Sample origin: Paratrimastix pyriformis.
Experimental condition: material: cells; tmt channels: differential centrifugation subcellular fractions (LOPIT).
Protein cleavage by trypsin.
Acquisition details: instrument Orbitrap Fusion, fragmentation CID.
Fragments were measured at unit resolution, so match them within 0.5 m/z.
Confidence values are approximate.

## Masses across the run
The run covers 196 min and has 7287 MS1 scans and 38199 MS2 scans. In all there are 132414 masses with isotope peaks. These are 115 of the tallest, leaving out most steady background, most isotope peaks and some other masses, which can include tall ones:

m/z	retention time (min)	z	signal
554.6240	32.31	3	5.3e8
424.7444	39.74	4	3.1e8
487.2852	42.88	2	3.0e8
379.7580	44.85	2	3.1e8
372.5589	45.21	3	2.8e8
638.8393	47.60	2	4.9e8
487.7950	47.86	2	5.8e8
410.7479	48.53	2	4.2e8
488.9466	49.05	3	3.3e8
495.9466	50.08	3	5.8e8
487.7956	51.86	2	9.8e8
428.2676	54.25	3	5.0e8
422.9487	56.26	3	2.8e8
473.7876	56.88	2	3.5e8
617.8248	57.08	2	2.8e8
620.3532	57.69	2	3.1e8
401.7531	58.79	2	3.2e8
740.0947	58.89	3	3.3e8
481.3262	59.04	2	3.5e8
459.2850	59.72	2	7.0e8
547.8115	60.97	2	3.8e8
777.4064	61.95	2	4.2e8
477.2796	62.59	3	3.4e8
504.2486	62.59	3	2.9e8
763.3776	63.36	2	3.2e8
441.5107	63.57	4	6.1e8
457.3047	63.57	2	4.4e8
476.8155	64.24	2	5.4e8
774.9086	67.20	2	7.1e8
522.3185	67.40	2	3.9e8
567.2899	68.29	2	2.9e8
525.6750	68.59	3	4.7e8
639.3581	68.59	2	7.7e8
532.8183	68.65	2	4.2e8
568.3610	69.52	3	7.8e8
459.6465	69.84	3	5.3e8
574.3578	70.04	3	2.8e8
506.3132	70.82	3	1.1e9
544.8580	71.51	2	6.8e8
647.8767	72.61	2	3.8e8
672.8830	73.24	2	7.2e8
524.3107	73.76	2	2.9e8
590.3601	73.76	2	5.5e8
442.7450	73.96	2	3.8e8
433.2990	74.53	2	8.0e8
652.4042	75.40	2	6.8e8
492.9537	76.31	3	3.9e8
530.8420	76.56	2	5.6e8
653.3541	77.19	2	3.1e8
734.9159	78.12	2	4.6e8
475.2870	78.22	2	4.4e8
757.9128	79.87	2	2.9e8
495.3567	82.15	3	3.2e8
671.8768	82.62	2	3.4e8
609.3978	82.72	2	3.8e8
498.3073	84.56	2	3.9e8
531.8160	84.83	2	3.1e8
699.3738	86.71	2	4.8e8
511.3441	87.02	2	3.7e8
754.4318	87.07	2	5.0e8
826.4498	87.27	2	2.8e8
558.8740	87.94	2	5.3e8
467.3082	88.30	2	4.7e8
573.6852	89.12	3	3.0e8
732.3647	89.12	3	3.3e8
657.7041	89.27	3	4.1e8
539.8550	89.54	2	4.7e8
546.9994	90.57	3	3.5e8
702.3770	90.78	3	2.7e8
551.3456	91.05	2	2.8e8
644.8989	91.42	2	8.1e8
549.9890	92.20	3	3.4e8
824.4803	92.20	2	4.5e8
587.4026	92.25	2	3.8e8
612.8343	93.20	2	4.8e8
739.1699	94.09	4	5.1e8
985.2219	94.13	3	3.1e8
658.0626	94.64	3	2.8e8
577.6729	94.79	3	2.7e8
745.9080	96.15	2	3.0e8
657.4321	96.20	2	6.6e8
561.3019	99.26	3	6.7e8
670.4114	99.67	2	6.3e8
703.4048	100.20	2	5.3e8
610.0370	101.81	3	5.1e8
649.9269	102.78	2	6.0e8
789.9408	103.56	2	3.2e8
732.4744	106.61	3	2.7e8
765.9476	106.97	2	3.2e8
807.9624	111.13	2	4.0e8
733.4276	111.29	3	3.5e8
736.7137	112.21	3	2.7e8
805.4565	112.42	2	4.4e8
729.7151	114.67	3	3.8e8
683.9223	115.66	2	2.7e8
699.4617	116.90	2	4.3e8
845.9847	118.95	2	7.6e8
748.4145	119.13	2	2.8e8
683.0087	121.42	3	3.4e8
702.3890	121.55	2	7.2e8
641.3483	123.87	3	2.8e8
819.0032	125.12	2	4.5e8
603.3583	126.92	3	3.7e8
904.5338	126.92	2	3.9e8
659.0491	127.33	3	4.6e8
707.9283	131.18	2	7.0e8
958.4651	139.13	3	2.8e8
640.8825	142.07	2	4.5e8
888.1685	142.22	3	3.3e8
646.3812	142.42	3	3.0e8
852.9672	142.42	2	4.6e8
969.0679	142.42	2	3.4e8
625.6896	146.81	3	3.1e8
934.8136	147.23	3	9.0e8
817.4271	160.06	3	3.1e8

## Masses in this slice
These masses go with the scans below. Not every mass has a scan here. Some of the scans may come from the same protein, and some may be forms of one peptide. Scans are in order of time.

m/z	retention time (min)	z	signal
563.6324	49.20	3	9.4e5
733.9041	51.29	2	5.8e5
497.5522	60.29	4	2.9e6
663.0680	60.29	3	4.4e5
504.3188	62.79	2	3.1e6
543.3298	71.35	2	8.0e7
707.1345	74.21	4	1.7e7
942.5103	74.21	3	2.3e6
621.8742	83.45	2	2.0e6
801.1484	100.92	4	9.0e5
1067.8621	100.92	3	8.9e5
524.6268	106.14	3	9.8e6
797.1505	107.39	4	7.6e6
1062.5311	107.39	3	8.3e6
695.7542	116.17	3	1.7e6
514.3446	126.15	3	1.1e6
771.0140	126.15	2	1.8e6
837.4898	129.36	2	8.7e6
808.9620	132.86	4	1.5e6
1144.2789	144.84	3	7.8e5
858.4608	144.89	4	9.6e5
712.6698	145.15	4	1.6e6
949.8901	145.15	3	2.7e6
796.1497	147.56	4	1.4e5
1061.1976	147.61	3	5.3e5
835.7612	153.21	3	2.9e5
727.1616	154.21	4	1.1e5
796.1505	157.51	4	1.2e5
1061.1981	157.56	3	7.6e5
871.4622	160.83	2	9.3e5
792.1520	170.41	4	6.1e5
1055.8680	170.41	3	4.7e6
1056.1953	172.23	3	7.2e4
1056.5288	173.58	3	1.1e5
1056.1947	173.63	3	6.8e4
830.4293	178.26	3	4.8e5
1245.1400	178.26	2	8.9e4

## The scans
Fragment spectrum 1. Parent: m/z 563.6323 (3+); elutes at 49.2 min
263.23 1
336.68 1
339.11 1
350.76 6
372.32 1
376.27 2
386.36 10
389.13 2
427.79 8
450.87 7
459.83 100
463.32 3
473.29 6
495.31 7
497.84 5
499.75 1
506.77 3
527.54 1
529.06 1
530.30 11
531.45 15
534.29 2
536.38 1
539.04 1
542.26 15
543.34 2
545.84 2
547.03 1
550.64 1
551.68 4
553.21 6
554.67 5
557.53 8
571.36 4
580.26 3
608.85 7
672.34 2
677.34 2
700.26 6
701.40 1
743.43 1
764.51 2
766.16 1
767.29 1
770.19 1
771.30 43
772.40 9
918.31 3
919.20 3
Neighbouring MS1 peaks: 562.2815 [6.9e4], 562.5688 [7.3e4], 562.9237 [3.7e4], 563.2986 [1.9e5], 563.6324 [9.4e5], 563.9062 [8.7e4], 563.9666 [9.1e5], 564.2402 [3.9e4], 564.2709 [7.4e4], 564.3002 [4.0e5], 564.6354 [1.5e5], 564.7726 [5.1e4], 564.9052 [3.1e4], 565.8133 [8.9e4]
Peaks accounted for: 350.76 [b4++], 386.36 [b5++], 459.83 [y7++], 463.32 [b7++], 473.29 [y2], 495.31 [y8++], 497.84 [b8-H2O++], 506.77 [b8++], 530.30 [y3], 553.21 [b3], 571.36 [b9-H2O++], 580.26 [b9++], 608.85 [b10++], 677.34 [y4], 700.26 [b4], 701.40 [b4 iso1], 771.30 [b5], 772.40 [b5 iso1], 918.31 [y7]
Assignment: [TMT6plex]-EGHFAPGSM[Oxidation]GPK[TMT6plex] (prob. 99%)
Protein: Carbamate kinase (PAPYR_6208, A0ABQ8UFR7)

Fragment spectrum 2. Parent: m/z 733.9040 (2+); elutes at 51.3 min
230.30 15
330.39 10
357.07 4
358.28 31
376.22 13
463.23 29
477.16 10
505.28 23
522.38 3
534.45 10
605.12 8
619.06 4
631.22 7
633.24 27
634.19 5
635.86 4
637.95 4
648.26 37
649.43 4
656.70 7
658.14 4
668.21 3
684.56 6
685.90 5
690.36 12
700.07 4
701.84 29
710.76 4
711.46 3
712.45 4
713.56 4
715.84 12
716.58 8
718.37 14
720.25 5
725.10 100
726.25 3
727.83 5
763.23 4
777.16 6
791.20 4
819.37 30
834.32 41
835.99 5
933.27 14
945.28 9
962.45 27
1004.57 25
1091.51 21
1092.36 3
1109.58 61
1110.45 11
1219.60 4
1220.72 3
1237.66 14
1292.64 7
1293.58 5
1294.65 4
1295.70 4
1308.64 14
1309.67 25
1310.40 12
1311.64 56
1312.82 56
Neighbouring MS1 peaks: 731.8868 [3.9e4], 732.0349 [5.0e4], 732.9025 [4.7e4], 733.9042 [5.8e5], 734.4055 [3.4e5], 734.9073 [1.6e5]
Peaks accounted for: 358.28 [b1 or y1-H2O], 376.22 [y1], 463.23 [y2], 477.16 [a2], 505.28 [b2], 534.45 [y3], 631.22 [y4-NH3], 633.24 [b3], 634.19 [b3 iso1], 648.26 [y4], 649.43 [y4 iso1], 690.36 [b4], 725.10 [prec-H2O++], 819.37 [b5], 834.32 [y6], 933.27 [b6], 962.45 [y7], 1004.57 [b7], 1091.51 [b8], 1092.36 [b8 iso1], 1109.58 [y8], 1110.45 [y8 iso1]
Assignment: [TMT6plex]-QFQGENASK[TMT6plex] (prob. 99%)
Protein: Carbamate kinase (PAPYR_6208, A0ABQ8UFR7)

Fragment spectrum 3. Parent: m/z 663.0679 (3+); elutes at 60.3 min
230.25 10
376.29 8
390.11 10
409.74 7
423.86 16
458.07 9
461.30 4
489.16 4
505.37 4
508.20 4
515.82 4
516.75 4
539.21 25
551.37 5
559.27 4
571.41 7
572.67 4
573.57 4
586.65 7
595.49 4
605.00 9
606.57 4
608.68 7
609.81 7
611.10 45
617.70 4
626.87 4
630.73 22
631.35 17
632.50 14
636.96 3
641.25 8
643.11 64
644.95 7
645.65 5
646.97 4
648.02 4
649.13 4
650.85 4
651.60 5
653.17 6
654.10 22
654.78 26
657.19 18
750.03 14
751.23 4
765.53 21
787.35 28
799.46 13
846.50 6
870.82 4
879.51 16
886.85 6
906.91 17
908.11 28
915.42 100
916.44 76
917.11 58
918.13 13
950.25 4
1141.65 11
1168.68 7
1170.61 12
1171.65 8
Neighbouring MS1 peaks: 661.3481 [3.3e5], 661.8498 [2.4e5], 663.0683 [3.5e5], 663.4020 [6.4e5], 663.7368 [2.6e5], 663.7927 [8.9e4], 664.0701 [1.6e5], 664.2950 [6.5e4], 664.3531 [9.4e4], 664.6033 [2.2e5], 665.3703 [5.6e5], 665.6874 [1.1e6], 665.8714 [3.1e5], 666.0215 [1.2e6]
Peaks accounted for: 390.11 [b1], 423.86 [b3++], 458.07 [y3], 461.30 [a2], 489.16 [b2], 515.82 [b5++], 551.37 [b6++], 571.41 [y8++], 657.19 [prec-H2O+++], 750.03 [y9++], 765.53 [b8++], 799.46 [y10++], 846.50 [b3], 906.91 [b10++], 1141.65 [y8]
Assignment: [TMT6plex]-C[Carbamidomethyl]VK[TMT6plex]PSAAK[TMT6plex]PWR (prob. 90%)
Protein: Carbamate kinase (PAPYR_6208, A0ABQ8UFR7)

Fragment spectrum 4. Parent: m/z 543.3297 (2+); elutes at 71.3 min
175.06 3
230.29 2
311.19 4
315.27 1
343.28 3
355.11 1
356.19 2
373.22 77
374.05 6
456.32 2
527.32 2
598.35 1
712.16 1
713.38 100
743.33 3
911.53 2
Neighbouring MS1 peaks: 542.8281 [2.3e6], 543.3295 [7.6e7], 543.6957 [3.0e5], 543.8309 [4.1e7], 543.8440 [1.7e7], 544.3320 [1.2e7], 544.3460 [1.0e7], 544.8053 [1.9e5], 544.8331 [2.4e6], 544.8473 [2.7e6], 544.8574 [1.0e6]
Peaks accounted for: 175.06 [y1], 315.27 [a1], 343.28 [b1], 355.11 [y3-H2O], 356.19 [y3-NH3], 373.22 [y3], 374.05 [y3 iso1], 456.32 [b2], 527.32 [b3], 598.35 [b4], 713.38 [b5], 743.33 [y7], 911.53 [b7]
Assignment: [TMT6plex]-ILAADPTR (prob. 99%)
Protein: Carbamate kinase (PAPYR_6208, A0ABQ8UFR7)

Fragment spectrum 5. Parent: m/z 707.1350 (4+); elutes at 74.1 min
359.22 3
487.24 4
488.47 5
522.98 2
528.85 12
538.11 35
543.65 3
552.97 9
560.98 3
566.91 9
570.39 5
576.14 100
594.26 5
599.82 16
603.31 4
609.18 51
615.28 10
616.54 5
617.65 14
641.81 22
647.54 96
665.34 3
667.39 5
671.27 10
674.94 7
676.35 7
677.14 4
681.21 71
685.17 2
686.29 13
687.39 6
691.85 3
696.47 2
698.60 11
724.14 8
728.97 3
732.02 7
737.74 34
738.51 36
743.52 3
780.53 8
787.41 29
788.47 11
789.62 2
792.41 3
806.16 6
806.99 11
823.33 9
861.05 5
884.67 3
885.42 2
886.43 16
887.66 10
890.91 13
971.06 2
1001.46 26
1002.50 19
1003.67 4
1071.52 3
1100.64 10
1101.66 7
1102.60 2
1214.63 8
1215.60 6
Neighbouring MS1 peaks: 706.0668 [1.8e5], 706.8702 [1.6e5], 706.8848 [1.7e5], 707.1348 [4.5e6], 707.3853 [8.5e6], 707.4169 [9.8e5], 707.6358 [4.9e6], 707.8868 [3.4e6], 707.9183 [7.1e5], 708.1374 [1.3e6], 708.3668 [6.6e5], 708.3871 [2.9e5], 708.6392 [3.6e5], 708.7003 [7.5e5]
Peaks accounted for: 487.24 [y4], 538.11 [b10+++], 552.97 [b6++], 576.14 [b11+++], 609.18 [b12+++], 615.28 [y5], 617.65 [y16+++ or b7++], 647.54 [b13+++], 676.35 [y12++], 681.21 [b8++], 686.29 [y6], 687.39 [y6 iso1], 737.74 [b16+++ or b9++], 780.53 [b17+++], 787.41 [y7], 788.47 [y7 iso1], 823.33 [y20+++ or b18+++], 886.43 [y8], 1001.46 [y9], 1002.50 [y9 iso1], 1100.64 [y10], 1101.66 [y10 iso1], 1214.63 [y11]
Assignment: [TMT6plex]-ETGTK[TMT6plex]EEQIHNVDVTAQQIAR (prob. 99%)
Protein: Carbamate kinase (PAPYR_6208, A0ABQ8UFR7)

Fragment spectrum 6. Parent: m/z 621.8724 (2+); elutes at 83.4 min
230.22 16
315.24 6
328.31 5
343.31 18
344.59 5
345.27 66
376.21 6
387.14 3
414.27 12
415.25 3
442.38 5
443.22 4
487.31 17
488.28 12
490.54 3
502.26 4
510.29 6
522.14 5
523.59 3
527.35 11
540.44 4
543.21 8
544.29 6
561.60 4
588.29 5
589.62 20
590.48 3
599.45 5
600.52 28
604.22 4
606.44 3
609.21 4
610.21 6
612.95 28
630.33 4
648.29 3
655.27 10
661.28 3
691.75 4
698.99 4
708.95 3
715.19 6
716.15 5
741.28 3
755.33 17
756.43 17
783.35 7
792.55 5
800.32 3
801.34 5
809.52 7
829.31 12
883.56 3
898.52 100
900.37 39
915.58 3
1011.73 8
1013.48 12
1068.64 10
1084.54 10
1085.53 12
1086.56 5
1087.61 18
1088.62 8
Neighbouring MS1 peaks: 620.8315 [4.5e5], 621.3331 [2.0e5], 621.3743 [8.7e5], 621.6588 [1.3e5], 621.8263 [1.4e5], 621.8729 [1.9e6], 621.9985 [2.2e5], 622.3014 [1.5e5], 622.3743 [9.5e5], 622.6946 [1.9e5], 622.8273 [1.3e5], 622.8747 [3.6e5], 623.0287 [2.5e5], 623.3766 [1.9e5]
Peaks accounted for: 315.24 [a1], 343.31 [b1], 345.27 [y3], 414.27 [b2], 527.35 [b3], 588.29 [y5], 612.95 [prec-H2O++], 655.27 [b4], 783.35 [b5], 829.31 [y7], 898.52 [b6], 900.37 [y8], 1011.73 [b7], 1068.64 [b8]
Assignment: [TMT6plex]-LALQQDLGR (prob. 99%)
Protein: Carbamate kinase (PAPYR_6208, A0ABQ8UFR7)

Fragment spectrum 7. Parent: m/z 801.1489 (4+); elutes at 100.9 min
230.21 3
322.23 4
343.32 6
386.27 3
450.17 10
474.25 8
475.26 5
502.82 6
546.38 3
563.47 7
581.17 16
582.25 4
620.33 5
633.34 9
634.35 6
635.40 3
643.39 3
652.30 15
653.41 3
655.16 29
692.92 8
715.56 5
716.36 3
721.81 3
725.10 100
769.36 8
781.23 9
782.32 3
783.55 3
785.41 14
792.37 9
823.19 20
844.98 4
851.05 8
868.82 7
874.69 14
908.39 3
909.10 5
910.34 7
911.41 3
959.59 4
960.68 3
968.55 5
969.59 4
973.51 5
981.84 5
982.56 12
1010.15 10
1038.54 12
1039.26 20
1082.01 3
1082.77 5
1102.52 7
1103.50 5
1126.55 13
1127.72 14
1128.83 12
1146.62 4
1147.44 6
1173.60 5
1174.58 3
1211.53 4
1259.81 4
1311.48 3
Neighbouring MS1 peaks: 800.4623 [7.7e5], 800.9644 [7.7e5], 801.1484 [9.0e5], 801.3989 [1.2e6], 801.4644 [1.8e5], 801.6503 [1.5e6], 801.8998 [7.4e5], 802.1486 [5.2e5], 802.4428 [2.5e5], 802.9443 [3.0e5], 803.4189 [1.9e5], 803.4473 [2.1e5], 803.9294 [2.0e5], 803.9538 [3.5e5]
Peaks accounted for: 322.23 [y2], 450.17 [y3], 581.17 [y4], 582.25 [y4 iso1], 620.33 [y10++], 633.34 [b3], 652.30 [y5], 653.41 [y5 iso1], 725.10 [b9++], 781.23 [y6], 782.32 [y6 iso1], 823.19 [b11++], 908.39 [b13++], 910.34 [y7], 911.41 [y7 iso1], 1038.54 [b15++], 1039.26 [y8], 1082.01 [b16++], 1146.62 [b17++]
Assignment: [TMT6plex]-QFQGENASK[TMT6plex]PVGNFLSEEEAMQM[Oxidation]R (prob. 95%)
Protein: Carbamate kinase (PAPYR_6208, A0ABQ8UFR7)

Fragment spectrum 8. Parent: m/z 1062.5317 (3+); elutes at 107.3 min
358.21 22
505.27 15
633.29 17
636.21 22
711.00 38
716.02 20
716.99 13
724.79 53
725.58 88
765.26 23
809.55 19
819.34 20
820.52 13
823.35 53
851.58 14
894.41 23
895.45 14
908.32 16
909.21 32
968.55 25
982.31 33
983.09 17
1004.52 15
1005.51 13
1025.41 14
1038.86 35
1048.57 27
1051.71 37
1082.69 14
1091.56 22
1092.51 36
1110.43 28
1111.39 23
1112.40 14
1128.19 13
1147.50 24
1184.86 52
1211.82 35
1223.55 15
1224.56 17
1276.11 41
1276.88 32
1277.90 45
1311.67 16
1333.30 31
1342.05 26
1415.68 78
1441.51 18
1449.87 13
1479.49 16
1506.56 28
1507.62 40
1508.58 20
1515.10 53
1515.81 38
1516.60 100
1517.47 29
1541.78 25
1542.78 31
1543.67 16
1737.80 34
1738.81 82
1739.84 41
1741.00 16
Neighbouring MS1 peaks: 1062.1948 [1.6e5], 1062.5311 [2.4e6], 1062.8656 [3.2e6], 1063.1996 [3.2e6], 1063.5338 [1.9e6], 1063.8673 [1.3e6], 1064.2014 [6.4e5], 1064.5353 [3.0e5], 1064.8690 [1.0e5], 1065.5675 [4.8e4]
Relative to scan 7, the neutral mass is about 15.99 Da lighter. Recurring here: scan 7's b3, b9++, b11++, b13++ and b15++. Shifted by that mass: that scan's y5 to 636.21, y6 to 765.26, y7 to 894.41.
Peaks accounted for: 358.21 [b1], 505.27 [b2], 633.29 [b3], 636.21 [y5], 724.79 [b9++], 765.26 [y6], 819.34 [b5], 820.52 [b5 iso1], 823.35 [b11++], 851.58 [b12++], 894.41 [y7], 895.45 [y7 iso1], 908.32 [b13++], 982.31 [b14++], 1004.52 [b7], 1038.86 [b15++], 1091.56 [b8 or y17++], 1110.43 [y9], 1111.39 [y9 iso1], 1223.55 [y10], 1276.11 [b19++], 1506.56 [b23++], 1541.78 [y13], 1737.80 [y15]
Assignment: [TMT6plex]-QFQGENASK[TMT6plex]PVGNFLSEEEAMQMR (prob. 99%)
Protein: Carbamate kinase (PAPYR_6208, A0ABQ8UFR7)

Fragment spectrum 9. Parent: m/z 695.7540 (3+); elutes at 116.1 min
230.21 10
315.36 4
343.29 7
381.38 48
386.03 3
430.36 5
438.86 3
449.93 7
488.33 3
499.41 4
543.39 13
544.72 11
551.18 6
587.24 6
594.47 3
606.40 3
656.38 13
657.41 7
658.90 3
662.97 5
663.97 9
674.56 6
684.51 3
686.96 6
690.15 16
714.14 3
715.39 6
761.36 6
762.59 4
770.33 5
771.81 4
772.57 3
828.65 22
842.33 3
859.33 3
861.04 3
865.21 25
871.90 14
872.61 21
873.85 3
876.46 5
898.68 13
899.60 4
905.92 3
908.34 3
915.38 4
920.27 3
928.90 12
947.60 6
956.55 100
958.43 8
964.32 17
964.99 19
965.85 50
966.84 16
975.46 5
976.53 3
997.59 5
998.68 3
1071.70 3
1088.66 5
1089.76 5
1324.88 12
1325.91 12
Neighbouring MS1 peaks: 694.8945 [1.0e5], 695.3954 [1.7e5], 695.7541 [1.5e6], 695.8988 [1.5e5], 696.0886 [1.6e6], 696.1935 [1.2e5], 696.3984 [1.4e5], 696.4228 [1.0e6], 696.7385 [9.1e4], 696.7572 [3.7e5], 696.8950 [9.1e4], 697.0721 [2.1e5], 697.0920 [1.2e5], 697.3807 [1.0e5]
Peaks accounted for: 315.36 [a1], 343.29 [b1], 381.38 [y4++], 430.36 [b2], 438.86 [y5++], 488.33 [y6++], 499.41 [b7++], 543.39 [b3], 544.72 [y7++], 594.47 [y8++], 656.38 [b4], 657.41 [b4 iso1], 662.97 [b10++], 690.15 [prec-H2O+++], 715.39 [y10++], 761.36 [y4], 828.65 [y12++], 871.90 [y13++], 876.46 [y5], 898.68 [b6 or b12++], 956.55 [b13++], 975.46 [y6], 976.53 [y6 iso1], 997.59 [b7], 998.68 [b7 iso1], 1088.66 [y7], 1324.88 [b10], 1325.91 [b10 iso1]
Assignment: [TMT6plex]-ISLINQVLVDK[TMT6plex]NDR (prob. 99%)
Protein: Carbamate kinase (PAPYR_6208, A0ABQ8UFR7)

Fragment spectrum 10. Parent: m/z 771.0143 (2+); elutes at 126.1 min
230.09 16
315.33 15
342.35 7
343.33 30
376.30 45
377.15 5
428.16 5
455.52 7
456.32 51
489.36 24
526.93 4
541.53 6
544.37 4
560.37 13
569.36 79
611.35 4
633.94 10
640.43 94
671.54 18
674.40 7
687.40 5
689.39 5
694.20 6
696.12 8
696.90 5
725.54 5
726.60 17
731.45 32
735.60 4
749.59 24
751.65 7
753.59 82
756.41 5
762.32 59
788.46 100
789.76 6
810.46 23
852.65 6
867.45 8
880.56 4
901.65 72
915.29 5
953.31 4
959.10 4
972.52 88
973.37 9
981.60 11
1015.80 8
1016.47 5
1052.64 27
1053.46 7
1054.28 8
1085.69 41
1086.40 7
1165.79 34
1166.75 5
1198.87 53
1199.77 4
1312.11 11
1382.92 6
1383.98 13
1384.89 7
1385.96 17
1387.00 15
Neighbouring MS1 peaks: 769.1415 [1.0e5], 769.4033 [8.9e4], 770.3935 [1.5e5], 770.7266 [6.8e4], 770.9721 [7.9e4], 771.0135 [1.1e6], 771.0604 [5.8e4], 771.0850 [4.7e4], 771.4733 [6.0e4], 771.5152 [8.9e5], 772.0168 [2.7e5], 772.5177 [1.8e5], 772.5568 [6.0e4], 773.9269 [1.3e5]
Peaks accounted for: 315.33 [a1], 343.33 [b1], 376.30 [y1], 377.15 [y1 iso1], 456.32 [b2], 489.36 [y2], 541.53 [a3], 560.37 [y3], 569.36 [b3], 640.43 [b4], 674.40 [y4], 725.54 [a5], 731.45 [y5], 735.60 [b5-H2O], 753.59 [b5], 762.32 [prec-H2O++], 788.46 [y6], 810.46 [b6], 867.45 [b7], 901.65 [y7], 972.52 [y8], 973.37 [y8 iso1], 981.60 [b8], 1052.64 [b9], 1053.46 [b9 iso1], 1085.69 [y9], 1165.79 [b10], 1166.75 [b10 iso1], 1198.87 [y10], 1199.77 [y10 iso1]
Assignment: [TMT6plex]-ILIALGGNAIK[TMT6plex] (prob. 99%)
Protein: Carbamate kinase (PAPYR_6208, A0ABQ8UFR7)

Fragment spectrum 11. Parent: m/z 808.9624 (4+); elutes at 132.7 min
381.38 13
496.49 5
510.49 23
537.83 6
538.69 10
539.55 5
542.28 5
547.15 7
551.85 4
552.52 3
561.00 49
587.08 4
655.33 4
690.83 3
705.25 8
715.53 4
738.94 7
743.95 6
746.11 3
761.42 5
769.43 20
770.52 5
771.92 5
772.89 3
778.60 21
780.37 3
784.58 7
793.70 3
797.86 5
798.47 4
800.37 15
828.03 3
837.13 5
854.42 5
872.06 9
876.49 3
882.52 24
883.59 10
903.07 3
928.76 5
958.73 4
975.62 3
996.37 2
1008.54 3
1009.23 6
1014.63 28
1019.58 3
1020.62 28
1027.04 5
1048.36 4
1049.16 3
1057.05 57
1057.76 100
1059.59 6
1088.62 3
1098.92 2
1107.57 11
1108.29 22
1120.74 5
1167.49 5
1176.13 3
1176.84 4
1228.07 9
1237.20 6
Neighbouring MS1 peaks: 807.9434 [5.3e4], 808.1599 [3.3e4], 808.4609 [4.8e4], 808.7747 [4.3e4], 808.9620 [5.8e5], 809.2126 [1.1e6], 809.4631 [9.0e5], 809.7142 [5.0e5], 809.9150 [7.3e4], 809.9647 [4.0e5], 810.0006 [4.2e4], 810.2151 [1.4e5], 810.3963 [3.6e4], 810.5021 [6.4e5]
Compared with scan 9, this peptide measures about 1147.58 Da heavier. Recurring here: scan 9's y4, y4++, y5, y6, y7 and y13++.
Peaks accounted for: 381.38 [y4++], 510.49 [b7++], 542.28 [b3], 561.00 [b8++], 655.33 [b4], 705.25 [y16+++], 761.42 [y4], 769.43 [b5], 770.52 [b5 iso1], 778.60 [y18-H2O+++], 872.06 [y13++], 876.49 [y5], 882.52 [b6], 883.59 [b6 iso1], 928.76 [y14++], 975.62 [y6], 1008.54 [y15++], 1014.63 [b16-H2O++ or b23-H2O+++], 1019.58 [b7], 1020.62 [b23+++], 1057.05 [y16++], 1088.62 [y7], 1107.57 [y17++], 1176.13 [y18++], 1228.07 [b20-H2O++ or b20-NH3++]
Assignment: [TMT6plex]-LAQLNIHTPC[Carbamidomethyl]ISLINQVLVDK[TMT6plex]NDR (prob. 99%)
Protein: Carbamate kinase (PAPYR_6208, A0ABQ8UFR7)

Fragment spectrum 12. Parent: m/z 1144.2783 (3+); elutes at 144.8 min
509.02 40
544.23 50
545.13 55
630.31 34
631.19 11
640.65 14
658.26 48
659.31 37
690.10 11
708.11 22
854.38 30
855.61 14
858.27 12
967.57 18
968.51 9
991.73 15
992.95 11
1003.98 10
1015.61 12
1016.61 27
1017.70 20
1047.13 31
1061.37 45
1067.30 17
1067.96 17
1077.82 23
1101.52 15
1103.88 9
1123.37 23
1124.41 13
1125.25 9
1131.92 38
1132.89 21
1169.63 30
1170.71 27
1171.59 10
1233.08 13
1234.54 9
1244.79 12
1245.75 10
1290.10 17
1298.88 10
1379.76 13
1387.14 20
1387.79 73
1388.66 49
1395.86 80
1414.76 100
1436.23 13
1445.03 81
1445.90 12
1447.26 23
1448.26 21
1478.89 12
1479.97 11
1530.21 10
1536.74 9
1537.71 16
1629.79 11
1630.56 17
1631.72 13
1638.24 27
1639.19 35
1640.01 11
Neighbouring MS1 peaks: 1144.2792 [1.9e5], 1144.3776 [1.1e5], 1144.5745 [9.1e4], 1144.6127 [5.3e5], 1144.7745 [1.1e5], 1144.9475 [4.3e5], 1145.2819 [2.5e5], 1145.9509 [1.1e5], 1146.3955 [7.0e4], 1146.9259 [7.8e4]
Peaks accounted for: 509.02 [y7++], 544.23 [y5], 545.13 [b5], 658.26 [b6], 708.11 [y11++], 854.38 [b8], 967.57 [b9], 968.51 [b9 iso1], 1016.61 [y7], 1017.70 [y7 iso1], 1067.30 [y19++], 1131.92 [y20++], 1169.63 [b11], 1170.71 [b11 iso1], 1233.08 [y22++], 1244.79 [y9], 1245.75 [y9 iso1], 1387.14 [y25++ or b25++], 1414.76 [y11], 1536.74 [b28++]
Assignment: [TMT6plex]-SGGGGIPVISDEAGGFTGVEAVIDK[TMT6plex]DLAGQR (prob. 90%)
Protein: Carbamate kinase (PAPYR_6208, A0ABQ8UFR7)

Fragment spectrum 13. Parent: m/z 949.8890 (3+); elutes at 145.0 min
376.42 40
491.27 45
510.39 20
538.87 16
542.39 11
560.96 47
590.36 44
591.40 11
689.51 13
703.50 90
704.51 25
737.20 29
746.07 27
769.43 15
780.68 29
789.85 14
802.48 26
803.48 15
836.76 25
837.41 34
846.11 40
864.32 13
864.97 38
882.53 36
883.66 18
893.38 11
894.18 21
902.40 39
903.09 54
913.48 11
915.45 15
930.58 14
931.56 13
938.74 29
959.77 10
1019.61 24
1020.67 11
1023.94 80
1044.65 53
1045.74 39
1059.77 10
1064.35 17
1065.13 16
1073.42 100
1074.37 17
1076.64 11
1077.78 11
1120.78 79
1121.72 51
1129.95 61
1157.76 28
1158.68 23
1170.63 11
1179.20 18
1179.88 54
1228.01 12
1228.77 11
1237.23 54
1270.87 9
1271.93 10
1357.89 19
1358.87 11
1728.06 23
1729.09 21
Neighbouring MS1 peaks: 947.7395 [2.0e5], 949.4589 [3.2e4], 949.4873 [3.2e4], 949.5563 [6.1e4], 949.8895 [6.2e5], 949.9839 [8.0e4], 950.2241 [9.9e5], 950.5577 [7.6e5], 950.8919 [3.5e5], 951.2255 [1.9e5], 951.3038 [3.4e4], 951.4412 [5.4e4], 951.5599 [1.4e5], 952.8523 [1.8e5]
Relative to scan 11, this peptide measures about 385.18 Da lighter. Recurring here: that scan's b3, b5, b6, b7, b7++ and b8++. Shifted by that mass, divided by the ion's charge: scan 11's y4 to 376.42 (y1 here), y5 to 491.27 (y2 here), y6 to 590.36 (y3 here), y7 to 703.50 (y4 here), y17++ to 915.45 (y14++ here).
Peaks accounted for: 376.42 [y1], 491.27 [y2], 510.39 [b7++], 542.39 [b3], 560.96 [b8++], 590.36 [y3], 591.40 [y3 iso1], 689.51 [b10++], 703.50 [y4], 704.51 [y4 iso1], 737.20 [b11-H2O++], 746.07 [b11++], 769.43 [b5], 780.68 [b12-H2O++], 789.85 [b12++], 802.48 [y5], 803.48 [y5 iso1], 846.11 [b13++], 864.97 [y13++], 882.53 [b6], 883.66 [b6 iso1], 902.40 [b14++], 915.45 [y14++], 930.58 [y6], 959.77 [b15++], 1019.61 [b7], 1020.67 [b7 iso1], 1023.94 [b16++], 1044.65 [y7], 1045.74 [y7 iso1], 1064.35 [b17-H2O++], 1073.42 [b17++], 1120.78 [b8], 1121.72 [b8 iso1], 1129.95 [b18++], 1157.76 [y8], 1158.68 [y8 iso1], 1179.20 [b19++], 1228.01 [b20-H2O++], 1270.87 [y9], 1271.93 [y9 iso1], 1357.89 [y10], 1358.87 [y10 iso1], 1728.06 [y13], 1729.09 [y13 iso1]
Assignment: [TMT6plex]-LAQLNIHTPC[Carbamidomethyl]ISLINQVLVDK[TMT6plex] (prob. 99%)
Protein: Carbamate kinase (PAPYR_6208, A0ABQ8UFR7)

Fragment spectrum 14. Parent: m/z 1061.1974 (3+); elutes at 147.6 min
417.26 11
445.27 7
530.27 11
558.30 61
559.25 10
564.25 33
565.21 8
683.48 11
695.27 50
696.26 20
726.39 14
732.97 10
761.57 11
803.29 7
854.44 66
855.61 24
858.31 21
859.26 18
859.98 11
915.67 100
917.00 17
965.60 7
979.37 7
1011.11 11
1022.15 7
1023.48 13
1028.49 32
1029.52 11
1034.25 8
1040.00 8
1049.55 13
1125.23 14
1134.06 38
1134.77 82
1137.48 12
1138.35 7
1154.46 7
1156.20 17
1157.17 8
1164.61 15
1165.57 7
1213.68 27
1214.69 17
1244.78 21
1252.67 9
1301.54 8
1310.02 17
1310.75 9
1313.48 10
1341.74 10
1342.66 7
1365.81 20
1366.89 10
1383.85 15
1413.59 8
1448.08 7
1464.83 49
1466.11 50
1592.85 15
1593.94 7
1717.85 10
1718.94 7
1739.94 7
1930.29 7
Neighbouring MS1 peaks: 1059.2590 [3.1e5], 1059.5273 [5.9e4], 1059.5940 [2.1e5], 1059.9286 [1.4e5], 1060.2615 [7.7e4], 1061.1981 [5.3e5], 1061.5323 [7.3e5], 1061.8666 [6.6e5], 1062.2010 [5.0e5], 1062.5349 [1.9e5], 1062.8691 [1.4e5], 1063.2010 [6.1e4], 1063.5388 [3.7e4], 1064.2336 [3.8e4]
Peaks accounted for: 417.26 [y3 or a3], 445.27 [b3], 558.30 [b4], 559.25 [b4 iso1], 564.25 [y4], 565.21 [y4 iso1], 683.48 [b11++], 695.27 [y5], 696.26 [y5 iso1], 726.39 [b6], 732.97 [b12++], 761.57 [b13++], 854.44 [b7], 855.61 [b7 iso1], 858.31 [y6], 965.60 [y17++], 1023.48 [y18++], 1028.49 [y8], 1029.52 [y8 iso1], 1125.23 [b20-H2O++], 1134.06 [b20++], 1137.48 [b9], 1138.35 [b9 iso1], 1164.61 [y20++], 1213.68 [y10], 1214.69 [y10 iso1], 1252.67 [b10], 1310.02 [b23++], 1341.74 [y11], 1342.66 [y11 iso1], 1365.81 [b11], 1366.89 [b11 iso1], 1464.83 [b12], 1592.85 [b14], 1593.94 [b14 iso1], 1717.85 [y15], 1718.94 [y15 iso1], 1739.94 [b15]
Assignment: [TMT6plex]-TGGIPAQPWDIVGAM[Oxidation]TQGQIGYMFQNR (prob. 99%)
Protein: Carbamate kinase (PAPYR_6208, A0ABQ8UFR7)

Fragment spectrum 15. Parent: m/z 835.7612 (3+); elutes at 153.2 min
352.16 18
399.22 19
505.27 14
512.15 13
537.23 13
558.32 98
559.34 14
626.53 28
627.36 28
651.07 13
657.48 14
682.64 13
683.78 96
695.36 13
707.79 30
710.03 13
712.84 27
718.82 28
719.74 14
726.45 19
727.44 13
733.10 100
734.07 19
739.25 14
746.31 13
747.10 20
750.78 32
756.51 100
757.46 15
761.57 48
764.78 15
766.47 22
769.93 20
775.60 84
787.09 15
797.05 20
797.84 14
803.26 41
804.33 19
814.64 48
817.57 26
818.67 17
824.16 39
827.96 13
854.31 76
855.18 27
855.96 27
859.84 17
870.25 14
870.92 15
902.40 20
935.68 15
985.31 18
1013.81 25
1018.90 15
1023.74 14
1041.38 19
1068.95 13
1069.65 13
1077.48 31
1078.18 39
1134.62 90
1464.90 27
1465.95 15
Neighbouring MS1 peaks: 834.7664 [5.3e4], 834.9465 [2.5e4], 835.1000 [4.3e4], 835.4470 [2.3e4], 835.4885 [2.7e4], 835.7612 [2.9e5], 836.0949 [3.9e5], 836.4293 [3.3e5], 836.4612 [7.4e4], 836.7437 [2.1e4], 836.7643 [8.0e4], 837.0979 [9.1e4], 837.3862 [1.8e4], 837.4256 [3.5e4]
Against scan 14, the neutral mass is about 676.31 Da lighter. The peaks in common include scan 14's b4, b6, b7, b11++, b12, b12++ and b13++. Shifted by that mass: that scan's y8 to 352.16 (y3 here), y10 to 537.23 (y5 here), y15 to 1041.38 (y10 here).
Peaks accounted for: 352.16 [y3], 537.23 [y5], 558.32 [b4], 559.34 [b4 iso1], 683.78 [b11++], 726.45 [b6], 733.10 [b12++], 761.57 [b13++], 766.47 [y7], 797.05 [b14++], 854.31 [b7], 855.18 [b7 iso1], 870.92 [b15++], 985.31 [b17++], 1013.81 [b18++], 1041.38 [y10], 1077.48 [b19++], 1464.90 [b12], 1465.95 [b12 iso1]
Assignment: [TMT6plex]-TGGIPAQPWDIVGAM[Oxidation]TQGQIGY (prob. 90%)
Protein: Carbamate kinase (PAPYR_6208, A0ABQ8UFR7)

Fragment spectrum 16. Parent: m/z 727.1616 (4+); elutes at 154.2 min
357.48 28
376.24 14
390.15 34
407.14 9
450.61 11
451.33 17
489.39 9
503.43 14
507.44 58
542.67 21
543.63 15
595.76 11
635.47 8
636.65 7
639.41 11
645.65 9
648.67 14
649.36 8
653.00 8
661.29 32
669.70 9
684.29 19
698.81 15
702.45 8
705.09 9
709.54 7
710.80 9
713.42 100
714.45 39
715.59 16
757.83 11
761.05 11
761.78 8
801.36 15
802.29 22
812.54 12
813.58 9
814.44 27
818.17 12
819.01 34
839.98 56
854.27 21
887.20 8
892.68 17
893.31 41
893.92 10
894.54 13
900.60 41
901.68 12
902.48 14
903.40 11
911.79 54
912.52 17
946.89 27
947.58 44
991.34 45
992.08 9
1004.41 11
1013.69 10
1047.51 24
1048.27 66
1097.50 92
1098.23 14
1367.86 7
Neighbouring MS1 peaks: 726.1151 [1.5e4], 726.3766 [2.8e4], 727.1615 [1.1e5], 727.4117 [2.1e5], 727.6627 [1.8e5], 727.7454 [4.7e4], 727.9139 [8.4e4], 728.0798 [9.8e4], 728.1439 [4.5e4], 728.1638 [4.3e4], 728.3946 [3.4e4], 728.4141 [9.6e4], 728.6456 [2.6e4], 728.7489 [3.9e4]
Peaks accounted for: 357.48 [y7++], 390.15 [y4], 503.43 [y5], 639.41 [y12++], 669.70 [y19+++], 713.42 [y7], 714.45 [y7 iso1], 761.05 [y14++], 801.36 [b5], 812.54 [y8], 854.27 [y16++], 893.31 [b14++], 900.60 [b6], 901.68 [b6 iso1], 911.79 [y17++], 946.89 [y18++], 991.34 [b16++], 1013.69 [b7], 1047.51 [b17++], 1097.50 [b18++], 1367.86 [b11-H2O]
Assignment: [TMT6plex]-LESLEVLADADDQRPVLVPLLGASR (prob. 99%)
Protein: Uncharacterized protein (PAPYR_10234, A0ABQ8UC36)

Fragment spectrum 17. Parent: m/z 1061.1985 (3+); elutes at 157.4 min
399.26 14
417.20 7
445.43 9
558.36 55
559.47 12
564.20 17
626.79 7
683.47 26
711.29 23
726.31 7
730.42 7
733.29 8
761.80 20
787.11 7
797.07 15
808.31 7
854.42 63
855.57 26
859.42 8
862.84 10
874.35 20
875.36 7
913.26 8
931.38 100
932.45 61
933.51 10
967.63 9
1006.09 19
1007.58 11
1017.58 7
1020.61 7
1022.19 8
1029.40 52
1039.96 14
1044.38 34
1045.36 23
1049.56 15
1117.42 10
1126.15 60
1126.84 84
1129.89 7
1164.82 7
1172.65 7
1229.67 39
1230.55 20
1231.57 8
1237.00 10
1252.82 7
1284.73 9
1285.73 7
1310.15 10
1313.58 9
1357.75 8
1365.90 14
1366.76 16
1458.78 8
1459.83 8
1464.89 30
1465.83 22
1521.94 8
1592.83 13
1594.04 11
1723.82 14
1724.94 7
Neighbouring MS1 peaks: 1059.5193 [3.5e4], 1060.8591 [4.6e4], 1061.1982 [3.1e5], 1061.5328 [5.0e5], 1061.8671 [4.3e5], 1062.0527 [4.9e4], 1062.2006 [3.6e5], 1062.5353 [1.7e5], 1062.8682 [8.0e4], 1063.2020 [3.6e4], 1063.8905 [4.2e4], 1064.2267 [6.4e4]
The same precursor as scan 14, but 10 min later. A modification may sit on another residue here, which would move the fragments between the two sites. The peaks in common include scan 14's b10, b11, b11++, b12, b13++, b14, y4 and y20++.
Peaks accounted for: 399.26 [y3-H2O], 445.43 [b3], 558.36 [b4], 559.47 [b4 iso1], 564.20 [y4], 626.79 [b10++], 683.47 [b11++], 711.29 [y5], 726.31 [b6], 761.80 [b13++], 797.07 [b14++], 854.42 [b7], 855.57 [b7 iso1], 859.42 [y15++], 862.84 [b15++], 874.35 [y6], 875.36 [y6 iso1], 913.26 [b16++ or y7-H2O], 931.38 [y7], 932.45 [y7 iso1], 1044.38 [y8], 1045.36 [y8 iso1], 1126.15 [b20++], 1164.82 [y20++], 1172.65 [y9], 1229.67 [y10], 1230.55 [y10 iso1], 1252.82 [b10], 1357.75 [y11], 1365.90 [b11], 1458.78 [y12], 1459.83 [y12 iso1], 1464.89 [b12], 1465.83 [b12 iso1], 1521.94 [b13], 1592.83 [b14], 1723.82 [b15], 1724.94 [b15 iso1]
Assignment: [TMT6plex]-TGGIPAQPWDIVGAMTQGQIGYM[Oxidation]FQNR (prob. 99%)
Protein: Carbamate kinase (PAPYR_6208, A0ABQ8UFR7)

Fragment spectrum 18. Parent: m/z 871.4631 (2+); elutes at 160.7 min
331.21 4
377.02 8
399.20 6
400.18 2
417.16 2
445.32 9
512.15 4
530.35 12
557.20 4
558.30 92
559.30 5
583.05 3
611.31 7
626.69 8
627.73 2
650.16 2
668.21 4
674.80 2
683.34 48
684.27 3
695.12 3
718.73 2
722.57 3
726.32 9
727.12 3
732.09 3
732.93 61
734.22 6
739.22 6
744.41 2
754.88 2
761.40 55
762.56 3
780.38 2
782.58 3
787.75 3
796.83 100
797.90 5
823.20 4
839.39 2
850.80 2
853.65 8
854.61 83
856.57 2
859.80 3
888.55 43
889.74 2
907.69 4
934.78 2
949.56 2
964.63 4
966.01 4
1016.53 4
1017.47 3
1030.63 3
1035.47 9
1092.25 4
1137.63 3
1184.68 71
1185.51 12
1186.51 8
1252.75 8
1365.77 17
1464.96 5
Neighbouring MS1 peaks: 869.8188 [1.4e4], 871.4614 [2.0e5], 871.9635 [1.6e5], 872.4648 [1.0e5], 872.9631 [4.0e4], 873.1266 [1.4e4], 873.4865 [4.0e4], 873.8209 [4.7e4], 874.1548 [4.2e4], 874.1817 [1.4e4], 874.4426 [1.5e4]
Relative to scan 15, the neutral mass is about 763.35 Da lighter. Shared peaks include scan 15's b4, b6, b7 and b12.
Peaks accounted for: 331.21 [b1], 445.32 [b3], 530.35 [a4], 558.30 [b4], 559.30 [b4 iso1], 726.32 [b6], 854.61 [b7], 888.55 [y8], 889.74 [y8 iso1], 1016.53 [y9], 1017.47 [y9 iso1], 1137.63 [b9], 1184.68 [y11], 1185.51 [y11 iso1], 1252.75 [b10], 1365.77 [b11], 1464.96 [b12]
Assignment: [TMT6plex]-TGGIPAQPWDIVGAM (prob. 99%)
Protein: Carbamate kinase (PAPYR_6208, A0ABQ8UFR7)

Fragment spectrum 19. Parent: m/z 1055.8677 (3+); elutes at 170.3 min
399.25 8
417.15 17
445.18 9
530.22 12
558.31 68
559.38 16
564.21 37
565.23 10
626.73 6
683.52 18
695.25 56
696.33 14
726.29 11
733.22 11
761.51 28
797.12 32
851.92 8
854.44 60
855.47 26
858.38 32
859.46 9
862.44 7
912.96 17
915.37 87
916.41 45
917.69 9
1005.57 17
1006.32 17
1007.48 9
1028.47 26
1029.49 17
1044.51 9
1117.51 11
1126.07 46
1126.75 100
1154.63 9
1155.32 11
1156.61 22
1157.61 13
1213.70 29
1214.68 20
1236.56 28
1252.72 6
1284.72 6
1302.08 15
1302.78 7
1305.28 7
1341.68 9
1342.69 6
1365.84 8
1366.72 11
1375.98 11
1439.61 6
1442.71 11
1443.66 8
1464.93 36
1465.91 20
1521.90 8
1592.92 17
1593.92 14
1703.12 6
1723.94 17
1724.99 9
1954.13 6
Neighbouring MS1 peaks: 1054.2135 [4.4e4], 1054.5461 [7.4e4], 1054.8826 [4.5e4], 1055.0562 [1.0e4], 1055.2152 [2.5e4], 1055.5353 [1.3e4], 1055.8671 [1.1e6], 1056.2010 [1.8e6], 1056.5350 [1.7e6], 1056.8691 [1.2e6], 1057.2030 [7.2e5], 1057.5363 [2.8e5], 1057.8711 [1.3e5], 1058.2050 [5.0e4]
Compared with scan 14, the neutral mass is about 15.99 Da lighter. Recurring here: scan 14's b13++, b14, y4, y5, y6, y8, y10 and y11. Shifted by that mass, divided by the ion's charge: that scan's b15 to 1723.94, b20++ to 1126.07, b23++ to 1302.08.
Peaks accounted for: 399.25 [y3-H2O], 417.15 [y3], 445.18 [b3], 558.31 [b4], 559.38 [b4 iso1], 564.21 [y4], 565.23 [y4 iso1], 626.73 [b10++], 683.52 [b11++], 695.25 [y5], 696.33 [y5 iso1], 726.29 [b6], 761.51 [b13++], 797.12 [b14++], 854.44 [b7], 855.47 [b7 iso1], 858.38 [y6], 859.46 [y6 iso1], 862.44 [b15++], 912.96 [b16++], 915.37 [y7], 916.41 [y7 iso1], 1005.57 [b18++], 1028.47 [y8], 1029.49 [y8 iso1], 1126.07 [b20++], 1154.63 [b21++], 1156.61 [y9 or y20++], 1213.70 [y10], 1214.68 [y10 iso1], 1236.56 [b22++], 1252.72 [b10], 1302.08 [b23++], 1341.68 [y11], 1342.69 [y11 iso1], 1365.84 [b11], 1439.61 [b25++], 1442.71 [y12], 1443.66 [y12 iso1], 1464.93 [b12], 1465.91 [b12 iso1], 1521.90 [b13], 1592.92 [b14], 1593.92 [b14 iso1], 1723.94 [b15], 1724.99 [b15 iso1]
Assignment: [TMT6plex]-TGGIPAQPWDIVGAMTQGQIGYMFQNR (prob. 99%)
Protein: Carbamate kinase (PAPYR_6208, A0ABQ8UFR7)

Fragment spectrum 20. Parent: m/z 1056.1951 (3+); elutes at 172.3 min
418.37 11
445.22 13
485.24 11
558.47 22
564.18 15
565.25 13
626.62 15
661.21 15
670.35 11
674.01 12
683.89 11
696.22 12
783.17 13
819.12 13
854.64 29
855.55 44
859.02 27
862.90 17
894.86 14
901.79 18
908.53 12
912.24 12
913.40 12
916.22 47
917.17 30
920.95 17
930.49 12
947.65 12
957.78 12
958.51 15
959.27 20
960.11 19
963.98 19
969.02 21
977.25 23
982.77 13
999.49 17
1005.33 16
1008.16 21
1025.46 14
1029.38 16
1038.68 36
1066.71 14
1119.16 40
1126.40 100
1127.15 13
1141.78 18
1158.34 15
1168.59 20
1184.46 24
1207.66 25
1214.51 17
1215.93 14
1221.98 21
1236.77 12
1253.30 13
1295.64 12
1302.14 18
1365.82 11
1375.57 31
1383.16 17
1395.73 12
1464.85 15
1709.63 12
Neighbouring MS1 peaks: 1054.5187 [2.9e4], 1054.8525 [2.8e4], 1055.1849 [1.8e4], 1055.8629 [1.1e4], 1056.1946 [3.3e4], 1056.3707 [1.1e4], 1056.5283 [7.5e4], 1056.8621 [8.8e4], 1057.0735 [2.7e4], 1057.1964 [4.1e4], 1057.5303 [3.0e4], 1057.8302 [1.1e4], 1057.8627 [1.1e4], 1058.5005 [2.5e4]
Against scan 19, this peptide measures about 0.98 Da heavier. Shared peaks include scan 19's b7, b11, b12, b15++, b16++, b18++, b20++ and b23++.
Peaks accounted for: 445.22 [b3], 558.47 [b4], 696.22 [y5], 854.64 [b7], 862.90 [b15++], 901.79 [y16++], 913.40 [b16++], 916.22 [y7], 917.17 [y7 iso1], 957.78 [y17++], 977.25 [b17++], 1005.33 [b18++], 1029.38 [y8], 1126.40 [b20++], 1214.51 [y10], 1302.14 [b23++], 1365.82 [b11], 1375.57 [b24++], 1464.85 [b12]
Assignment: [TMT6plex]-TGGIPAQPWDIVGAMTQGQIGYMFQN[Deamidated]R (prob. 55%); or [TMT6plex]-TGGIPAQPWDIVGAMTQGQIGYMFQ[Deamidated]NR (prob. 40%)
The peaks do not settle the modification site.
Protein: Carbamate kinase (PAPYR_6208, A0ABQ8UFR7)

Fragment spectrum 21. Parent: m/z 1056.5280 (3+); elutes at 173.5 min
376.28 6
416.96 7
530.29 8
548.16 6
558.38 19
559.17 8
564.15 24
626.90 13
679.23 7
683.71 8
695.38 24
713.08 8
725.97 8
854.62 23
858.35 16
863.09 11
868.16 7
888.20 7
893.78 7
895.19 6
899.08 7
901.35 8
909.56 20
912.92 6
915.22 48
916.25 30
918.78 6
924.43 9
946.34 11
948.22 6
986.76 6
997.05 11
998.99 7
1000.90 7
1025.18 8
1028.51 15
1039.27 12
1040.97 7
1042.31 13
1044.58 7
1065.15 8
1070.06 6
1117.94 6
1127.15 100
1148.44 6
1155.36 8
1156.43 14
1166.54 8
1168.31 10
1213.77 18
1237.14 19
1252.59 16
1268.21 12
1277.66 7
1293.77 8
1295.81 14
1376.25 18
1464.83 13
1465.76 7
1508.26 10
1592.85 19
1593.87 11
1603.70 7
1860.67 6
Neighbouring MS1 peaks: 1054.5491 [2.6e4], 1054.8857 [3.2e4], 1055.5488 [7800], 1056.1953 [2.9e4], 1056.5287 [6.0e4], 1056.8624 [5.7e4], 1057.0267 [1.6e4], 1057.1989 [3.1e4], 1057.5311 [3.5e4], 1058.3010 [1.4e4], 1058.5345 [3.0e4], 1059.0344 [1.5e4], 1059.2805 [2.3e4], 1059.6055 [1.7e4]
Peaks accounted for: 530.29 [a4], 558.38 [b4], 564.15 [y4], 626.90 [b10++], 695.38 [y5], 854.62 [b7], 858.35 [y6], 901.35 [y16++], 912.92 [b16++], 915.22 [y7], 916.25 [y7 iso1], 997.05 [b18-H2O++], 1028.51 [y8], 1070.06 [b19++], 1155.36 [b21++], 1156.43 [y9], 1213.77 [y10], 1252.59 [b10], 1464.83 [b12], 1465.76 [b12 iso1], 1592.85 [b14], 1593.87 [b14 iso1]
Assignment: [TMT6plex]-TGGIPAQPWDIVGAMTQ[Deamidated]GQIGYMFQNR via the M+1 peak (prob. 85%)
Protein: Carbamate kinase (PAPYR_6208, A0ABQ8UFR7)

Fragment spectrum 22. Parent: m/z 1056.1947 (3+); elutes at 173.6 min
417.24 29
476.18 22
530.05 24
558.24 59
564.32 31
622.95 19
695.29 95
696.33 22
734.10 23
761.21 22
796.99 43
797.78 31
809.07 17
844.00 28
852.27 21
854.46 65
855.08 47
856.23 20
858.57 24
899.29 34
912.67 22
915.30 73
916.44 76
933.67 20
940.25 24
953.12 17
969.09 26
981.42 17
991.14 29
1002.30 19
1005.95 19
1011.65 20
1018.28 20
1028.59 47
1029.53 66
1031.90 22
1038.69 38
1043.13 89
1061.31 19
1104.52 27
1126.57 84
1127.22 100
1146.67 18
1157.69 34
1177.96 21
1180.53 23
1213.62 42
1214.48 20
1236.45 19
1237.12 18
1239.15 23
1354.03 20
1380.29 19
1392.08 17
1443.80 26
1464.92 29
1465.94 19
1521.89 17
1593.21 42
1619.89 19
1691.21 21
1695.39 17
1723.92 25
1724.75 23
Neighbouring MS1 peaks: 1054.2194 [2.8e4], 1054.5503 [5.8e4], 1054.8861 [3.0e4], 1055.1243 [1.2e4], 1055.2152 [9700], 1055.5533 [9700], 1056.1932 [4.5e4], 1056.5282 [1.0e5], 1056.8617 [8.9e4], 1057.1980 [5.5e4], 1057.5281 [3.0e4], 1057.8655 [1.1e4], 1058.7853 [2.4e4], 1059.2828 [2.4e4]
Compared with scan 19, the neutral mass is about 0.98 Da heavier. Recurring here: that scan's b22++, y3, y4, y5, y6, y7, y8 and y10.
Peaks accounted for: 417.24 [y3], 558.24 [b4], 564.32 [y4], 695.29 [y5], 696.33 [y5 iso1], 796.99 [b14++], 852.27 [y15++], 854.46 [b7], 858.57 [y6], 915.30 [y7], 933.67 [b8-H2O], 1005.95 [b18++], 1028.59 [y8], 1061.31 [b19-H2O++], 1126.57 [b20++], 1213.62 [y10], 1214.48 [y10 iso1], 1236.45 [b22++], 1443.80 [y12], 1464.92 [b12], 1465.94 [b12 iso1], 1521.89 [b13], 1723.92 [b15], 1724.75 [b15 iso1]
Assignment: [TMT6plex]-TGGIPAQPWDIVGAMTQ[Deamidated]GQIGYMFQNR (prob. 80%); or [TMT6plex]-TGGIPAQPWDIVGAMTQGQ[Deamidated]IGYMFQNR (prob. 15%)
The peaks do not settle the modification site.
Protein: Carbamate kinase (PAPYR_6208, A0ABQ8UFR7)

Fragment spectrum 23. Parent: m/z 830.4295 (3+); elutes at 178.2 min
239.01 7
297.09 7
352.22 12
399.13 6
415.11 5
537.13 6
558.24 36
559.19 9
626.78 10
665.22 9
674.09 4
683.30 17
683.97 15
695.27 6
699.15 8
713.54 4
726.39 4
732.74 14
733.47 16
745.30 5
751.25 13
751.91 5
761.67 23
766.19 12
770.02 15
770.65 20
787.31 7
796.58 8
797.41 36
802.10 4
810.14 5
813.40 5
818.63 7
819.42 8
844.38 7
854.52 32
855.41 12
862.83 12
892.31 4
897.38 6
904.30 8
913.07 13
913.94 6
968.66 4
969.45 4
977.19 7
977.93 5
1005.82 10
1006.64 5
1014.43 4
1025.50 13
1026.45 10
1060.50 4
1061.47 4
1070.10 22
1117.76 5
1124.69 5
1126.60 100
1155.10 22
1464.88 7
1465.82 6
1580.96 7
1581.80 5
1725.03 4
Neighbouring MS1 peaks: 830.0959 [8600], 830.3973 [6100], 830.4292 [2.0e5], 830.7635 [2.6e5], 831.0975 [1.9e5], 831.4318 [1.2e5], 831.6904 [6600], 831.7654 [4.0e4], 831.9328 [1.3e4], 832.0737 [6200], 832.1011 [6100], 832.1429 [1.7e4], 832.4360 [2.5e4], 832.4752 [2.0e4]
Against scan 15, this peptide measures about 16.00 Da lighter. Recurring here: that scan's b11++, b12, b12++, b13++, b14++, y3, y5 and y7. Shifted by that mass, divided by the ion's charge: that scan's b15++ to 862.83, b17++ to 977.19, b18++ to 1005.82, y10 to 1025.50.
Peaks accounted for: 239.01 [y2], 352.22 [y3], 537.13 [y5], 558.24 [b4], 559.19 [b4 iso1], 626.78 [b10++], 665.22 [y6], 683.30 [b11++], 726.39 [b6], 732.74 [b12++], 761.67 [b13++], 766.19 [y7], 797.41 [b14++], 854.52 [b7], 855.41 [b7 iso1], 862.83 [b15++], 897.38 [y8], 913.07 [b16++], 977.19 [b17++], 1005.82 [b18++], 1025.50 [y10], 1026.45 [y10 iso1], 1060.50 [b19-H2O++], 1124.69 [y11], 1155.10 [b21++], 1464.88 [b12], 1465.82 [b12 iso1]
Assignment: [TMT6plex]-TGGIPAQPWDIVGAMTQGQIGY (prob. 99%)
Protein: Carbamate kinase (PAPYR_6208, A0ABQ8UFR7)

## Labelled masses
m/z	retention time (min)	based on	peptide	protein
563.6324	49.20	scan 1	[TMT6plex]-EGHFAPGSM[Oxidation]GPK[TMT6plex]	Carbamate kinase (A0ABQ8UFR7)
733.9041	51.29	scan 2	[TMT6plex]-QFQGENASK[TMT6plex]	Carbamate kinase (A0ABQ8UFR7)
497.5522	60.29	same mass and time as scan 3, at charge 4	[TMT6plex]-C[Carbamidomethyl]VK[TMT6plex]PSAAK[TMT6plex]PWR	Carbamate kinase (A0ABQ8UFR7)
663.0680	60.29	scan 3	[TMT6plex]-C[Carbamidomethyl]VK[TMT6plex]PSAAK[TMT6plex]PWR	Carbamate kinase (A0ABQ8UFR7)
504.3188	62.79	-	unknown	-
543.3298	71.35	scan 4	[TMT6plex]-ILAADPTR	Carbamate kinase (A0ABQ8UFR7)
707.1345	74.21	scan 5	[TMT6plex]-ETGTK[TMT6plex]EEQIHNVDVTAQQIAR	Carbamate kinase (A0ABQ8UFR7)
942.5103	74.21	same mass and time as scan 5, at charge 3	[TMT6plex]-ETGTK[TMT6plex]EEQIHNVDVTAQQIAR	Carbamate kinase (A0ABQ8UFR7)
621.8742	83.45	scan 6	[TMT6plex]-LALQQDLGR	Carbamate kinase (A0ABQ8UFR7)
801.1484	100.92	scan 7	[TMT6plex]-QFQGENASK[TMT6plex]PVGNFLSEEEAMQM[Oxidation]R	Carbamate kinase (A0ABQ8UFR7)
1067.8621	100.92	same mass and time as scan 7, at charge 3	[TMT6plex]-QFQGENASK[TMT6plex]PVGNFLSEEEAMQM[Oxidation]R	Carbamate kinase (A0ABQ8UFR7)
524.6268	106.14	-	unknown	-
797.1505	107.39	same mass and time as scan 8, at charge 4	[TMT6plex]-QFQGENASK[TMT6plex]PVGNFLSEEEAMQMR	Carbamate kinase (A0ABQ8UFR7)
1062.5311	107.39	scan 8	[TMT6plex]-QFQGENASK[TMT6plex]PVGNFLSEEEAMQMR	Carbamate kinase (A0ABQ8UFR7)
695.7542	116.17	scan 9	[TMT6plex]-ISLINQVLVDK[TMT6plex]NDR	Carbamate kinase (A0ABQ8UFR7)
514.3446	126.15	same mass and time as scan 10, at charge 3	[TMT6plex]-ILIALGGNAIK[TMT6plex]	Carbamate kinase (A0ABQ8UFR7)
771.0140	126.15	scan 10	[TMT6plex]-ILIALGGNAIK[TMT6plex]	Carbamate kinase (A0ABQ8UFR7)
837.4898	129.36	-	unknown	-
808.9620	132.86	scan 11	[TMT6plex]-LAQLNIHTPC[Carbamidomethyl]ISLINQVLVDK[TMT6plex]NDR	Carbamate kinase (A0ABQ8UFR7)
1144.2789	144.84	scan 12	[TMT6plex]-SGGGGIPVISDEAGGFTGVEAVIDK[TMT6plex]DLAGQR	Carbamate kinase (A0ABQ8UFR7)
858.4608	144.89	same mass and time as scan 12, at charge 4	[TMT6plex]-SGGGGIPVISDEAGGFTGVEAVIDK[TMT6plex]DLAGQR	Carbamate kinase (A0ABQ8UFR7)
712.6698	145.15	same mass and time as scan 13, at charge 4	[TMT6plex]-LAQLNIHTPC[Carbamidomethyl]ISLINQVLVDK[TMT6plex]	Carbamate kinase (A0ABQ8UFR7)
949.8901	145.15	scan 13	[TMT6plex]-LAQLNIHTPC[Carbamidomethyl]ISLINQVLVDK[TMT6plex]	Carbamate kinase (A0ABQ8UFR7)
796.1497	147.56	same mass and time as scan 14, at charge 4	[TMT6plex]-TGGIPAQPWDIVGAM[Oxidation]TQGQIGYMFQNR	Carbamate kinase (A0ABQ8UFR7)
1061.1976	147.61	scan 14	[TMT6plex]-TGGIPAQPWDIVGAM[Oxidation]TQGQIGYMFQNR	Carbamate kinase (A0ABQ8UFR7)
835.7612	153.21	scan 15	[TMT6plex]-TGGIPAQPWDIVGAM[Oxidation]TQGQIGY	Carbamate kinase (A0ABQ8UFR7)
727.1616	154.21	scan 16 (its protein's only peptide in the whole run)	[TMT6plex]-LESLEVLADADDQRPVLVPLLGASR	Uncharacterized protein (A0ABQ8UC36) (rests on one peptide)
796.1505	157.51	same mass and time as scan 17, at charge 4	[TMT6plex]-TGGIPAQPWDIVGAMTQGQIGYM[Oxidation]FQNR	Carbamate kinase (A0ABQ8UFR7)
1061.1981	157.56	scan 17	[TMT6plex]-TGGIPAQPWDIVGAMTQGQIGYM[Oxidation]FQNR	Carbamate kinase (A0ABQ8UFR7)
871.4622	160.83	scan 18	[TMT6plex]-TGGIPAQPWDIVGAM	Carbamate kinase (A0ABQ8UFR7)
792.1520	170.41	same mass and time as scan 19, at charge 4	[TMT6plex]-TGGIPAQPWDIVGAMTQGQIGYMFQNR	Carbamate kinase (A0ABQ8UFR7)
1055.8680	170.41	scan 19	[TMT6plex]-TGGIPAQPWDIVGAMTQGQIGYMFQNR	Carbamate kinase (A0ABQ8UFR7)
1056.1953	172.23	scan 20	[TMT6plex]-TGGIPAQPWDIVGAMTQGQIGYMFQN[Deamidated]R (site uncertain)	Carbamate kinase (A0ABQ8UFR7)
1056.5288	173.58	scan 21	[TMT6plex]-TGGIPAQPWDIVGAMTQ[Deamidated]GQIGYMFQNR via the M+1 peak	Carbamate kinase (A0ABQ8UFR7)
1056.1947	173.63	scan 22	[TMT6plex]-TGGIPAQPWDIVGAMTQ[Deamidated]GQIGYMFQNR (site uncertain)	Carbamate kinase (A0ABQ8UFR7)
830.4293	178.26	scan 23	[TMT6plex]-TGGIPAQPWDIVGAMTQGQIGY	Carbamate kinase (A0ABQ8UFR7)
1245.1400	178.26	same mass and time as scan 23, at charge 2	[TMT6plex]-TGGIPAQPWDIVGAMTQGQIGY	Carbamate kinase (A0ABQ8UFR7)

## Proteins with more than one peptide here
- Scans 1, 2, 3, 4, 5, 6, 7, 8, 9, 10, 11, 12, 13, 14, 15, 17, 18, 19, 20, 21, 22 and 23: 15 peptides of Carbamate kinase (PAPYR_6208, A0ABQ8UFR7). These scans cover residues 3-13, 17-45, 60-95, 100-147, 156-166, 196-226 and 271-282 of its 319 residues.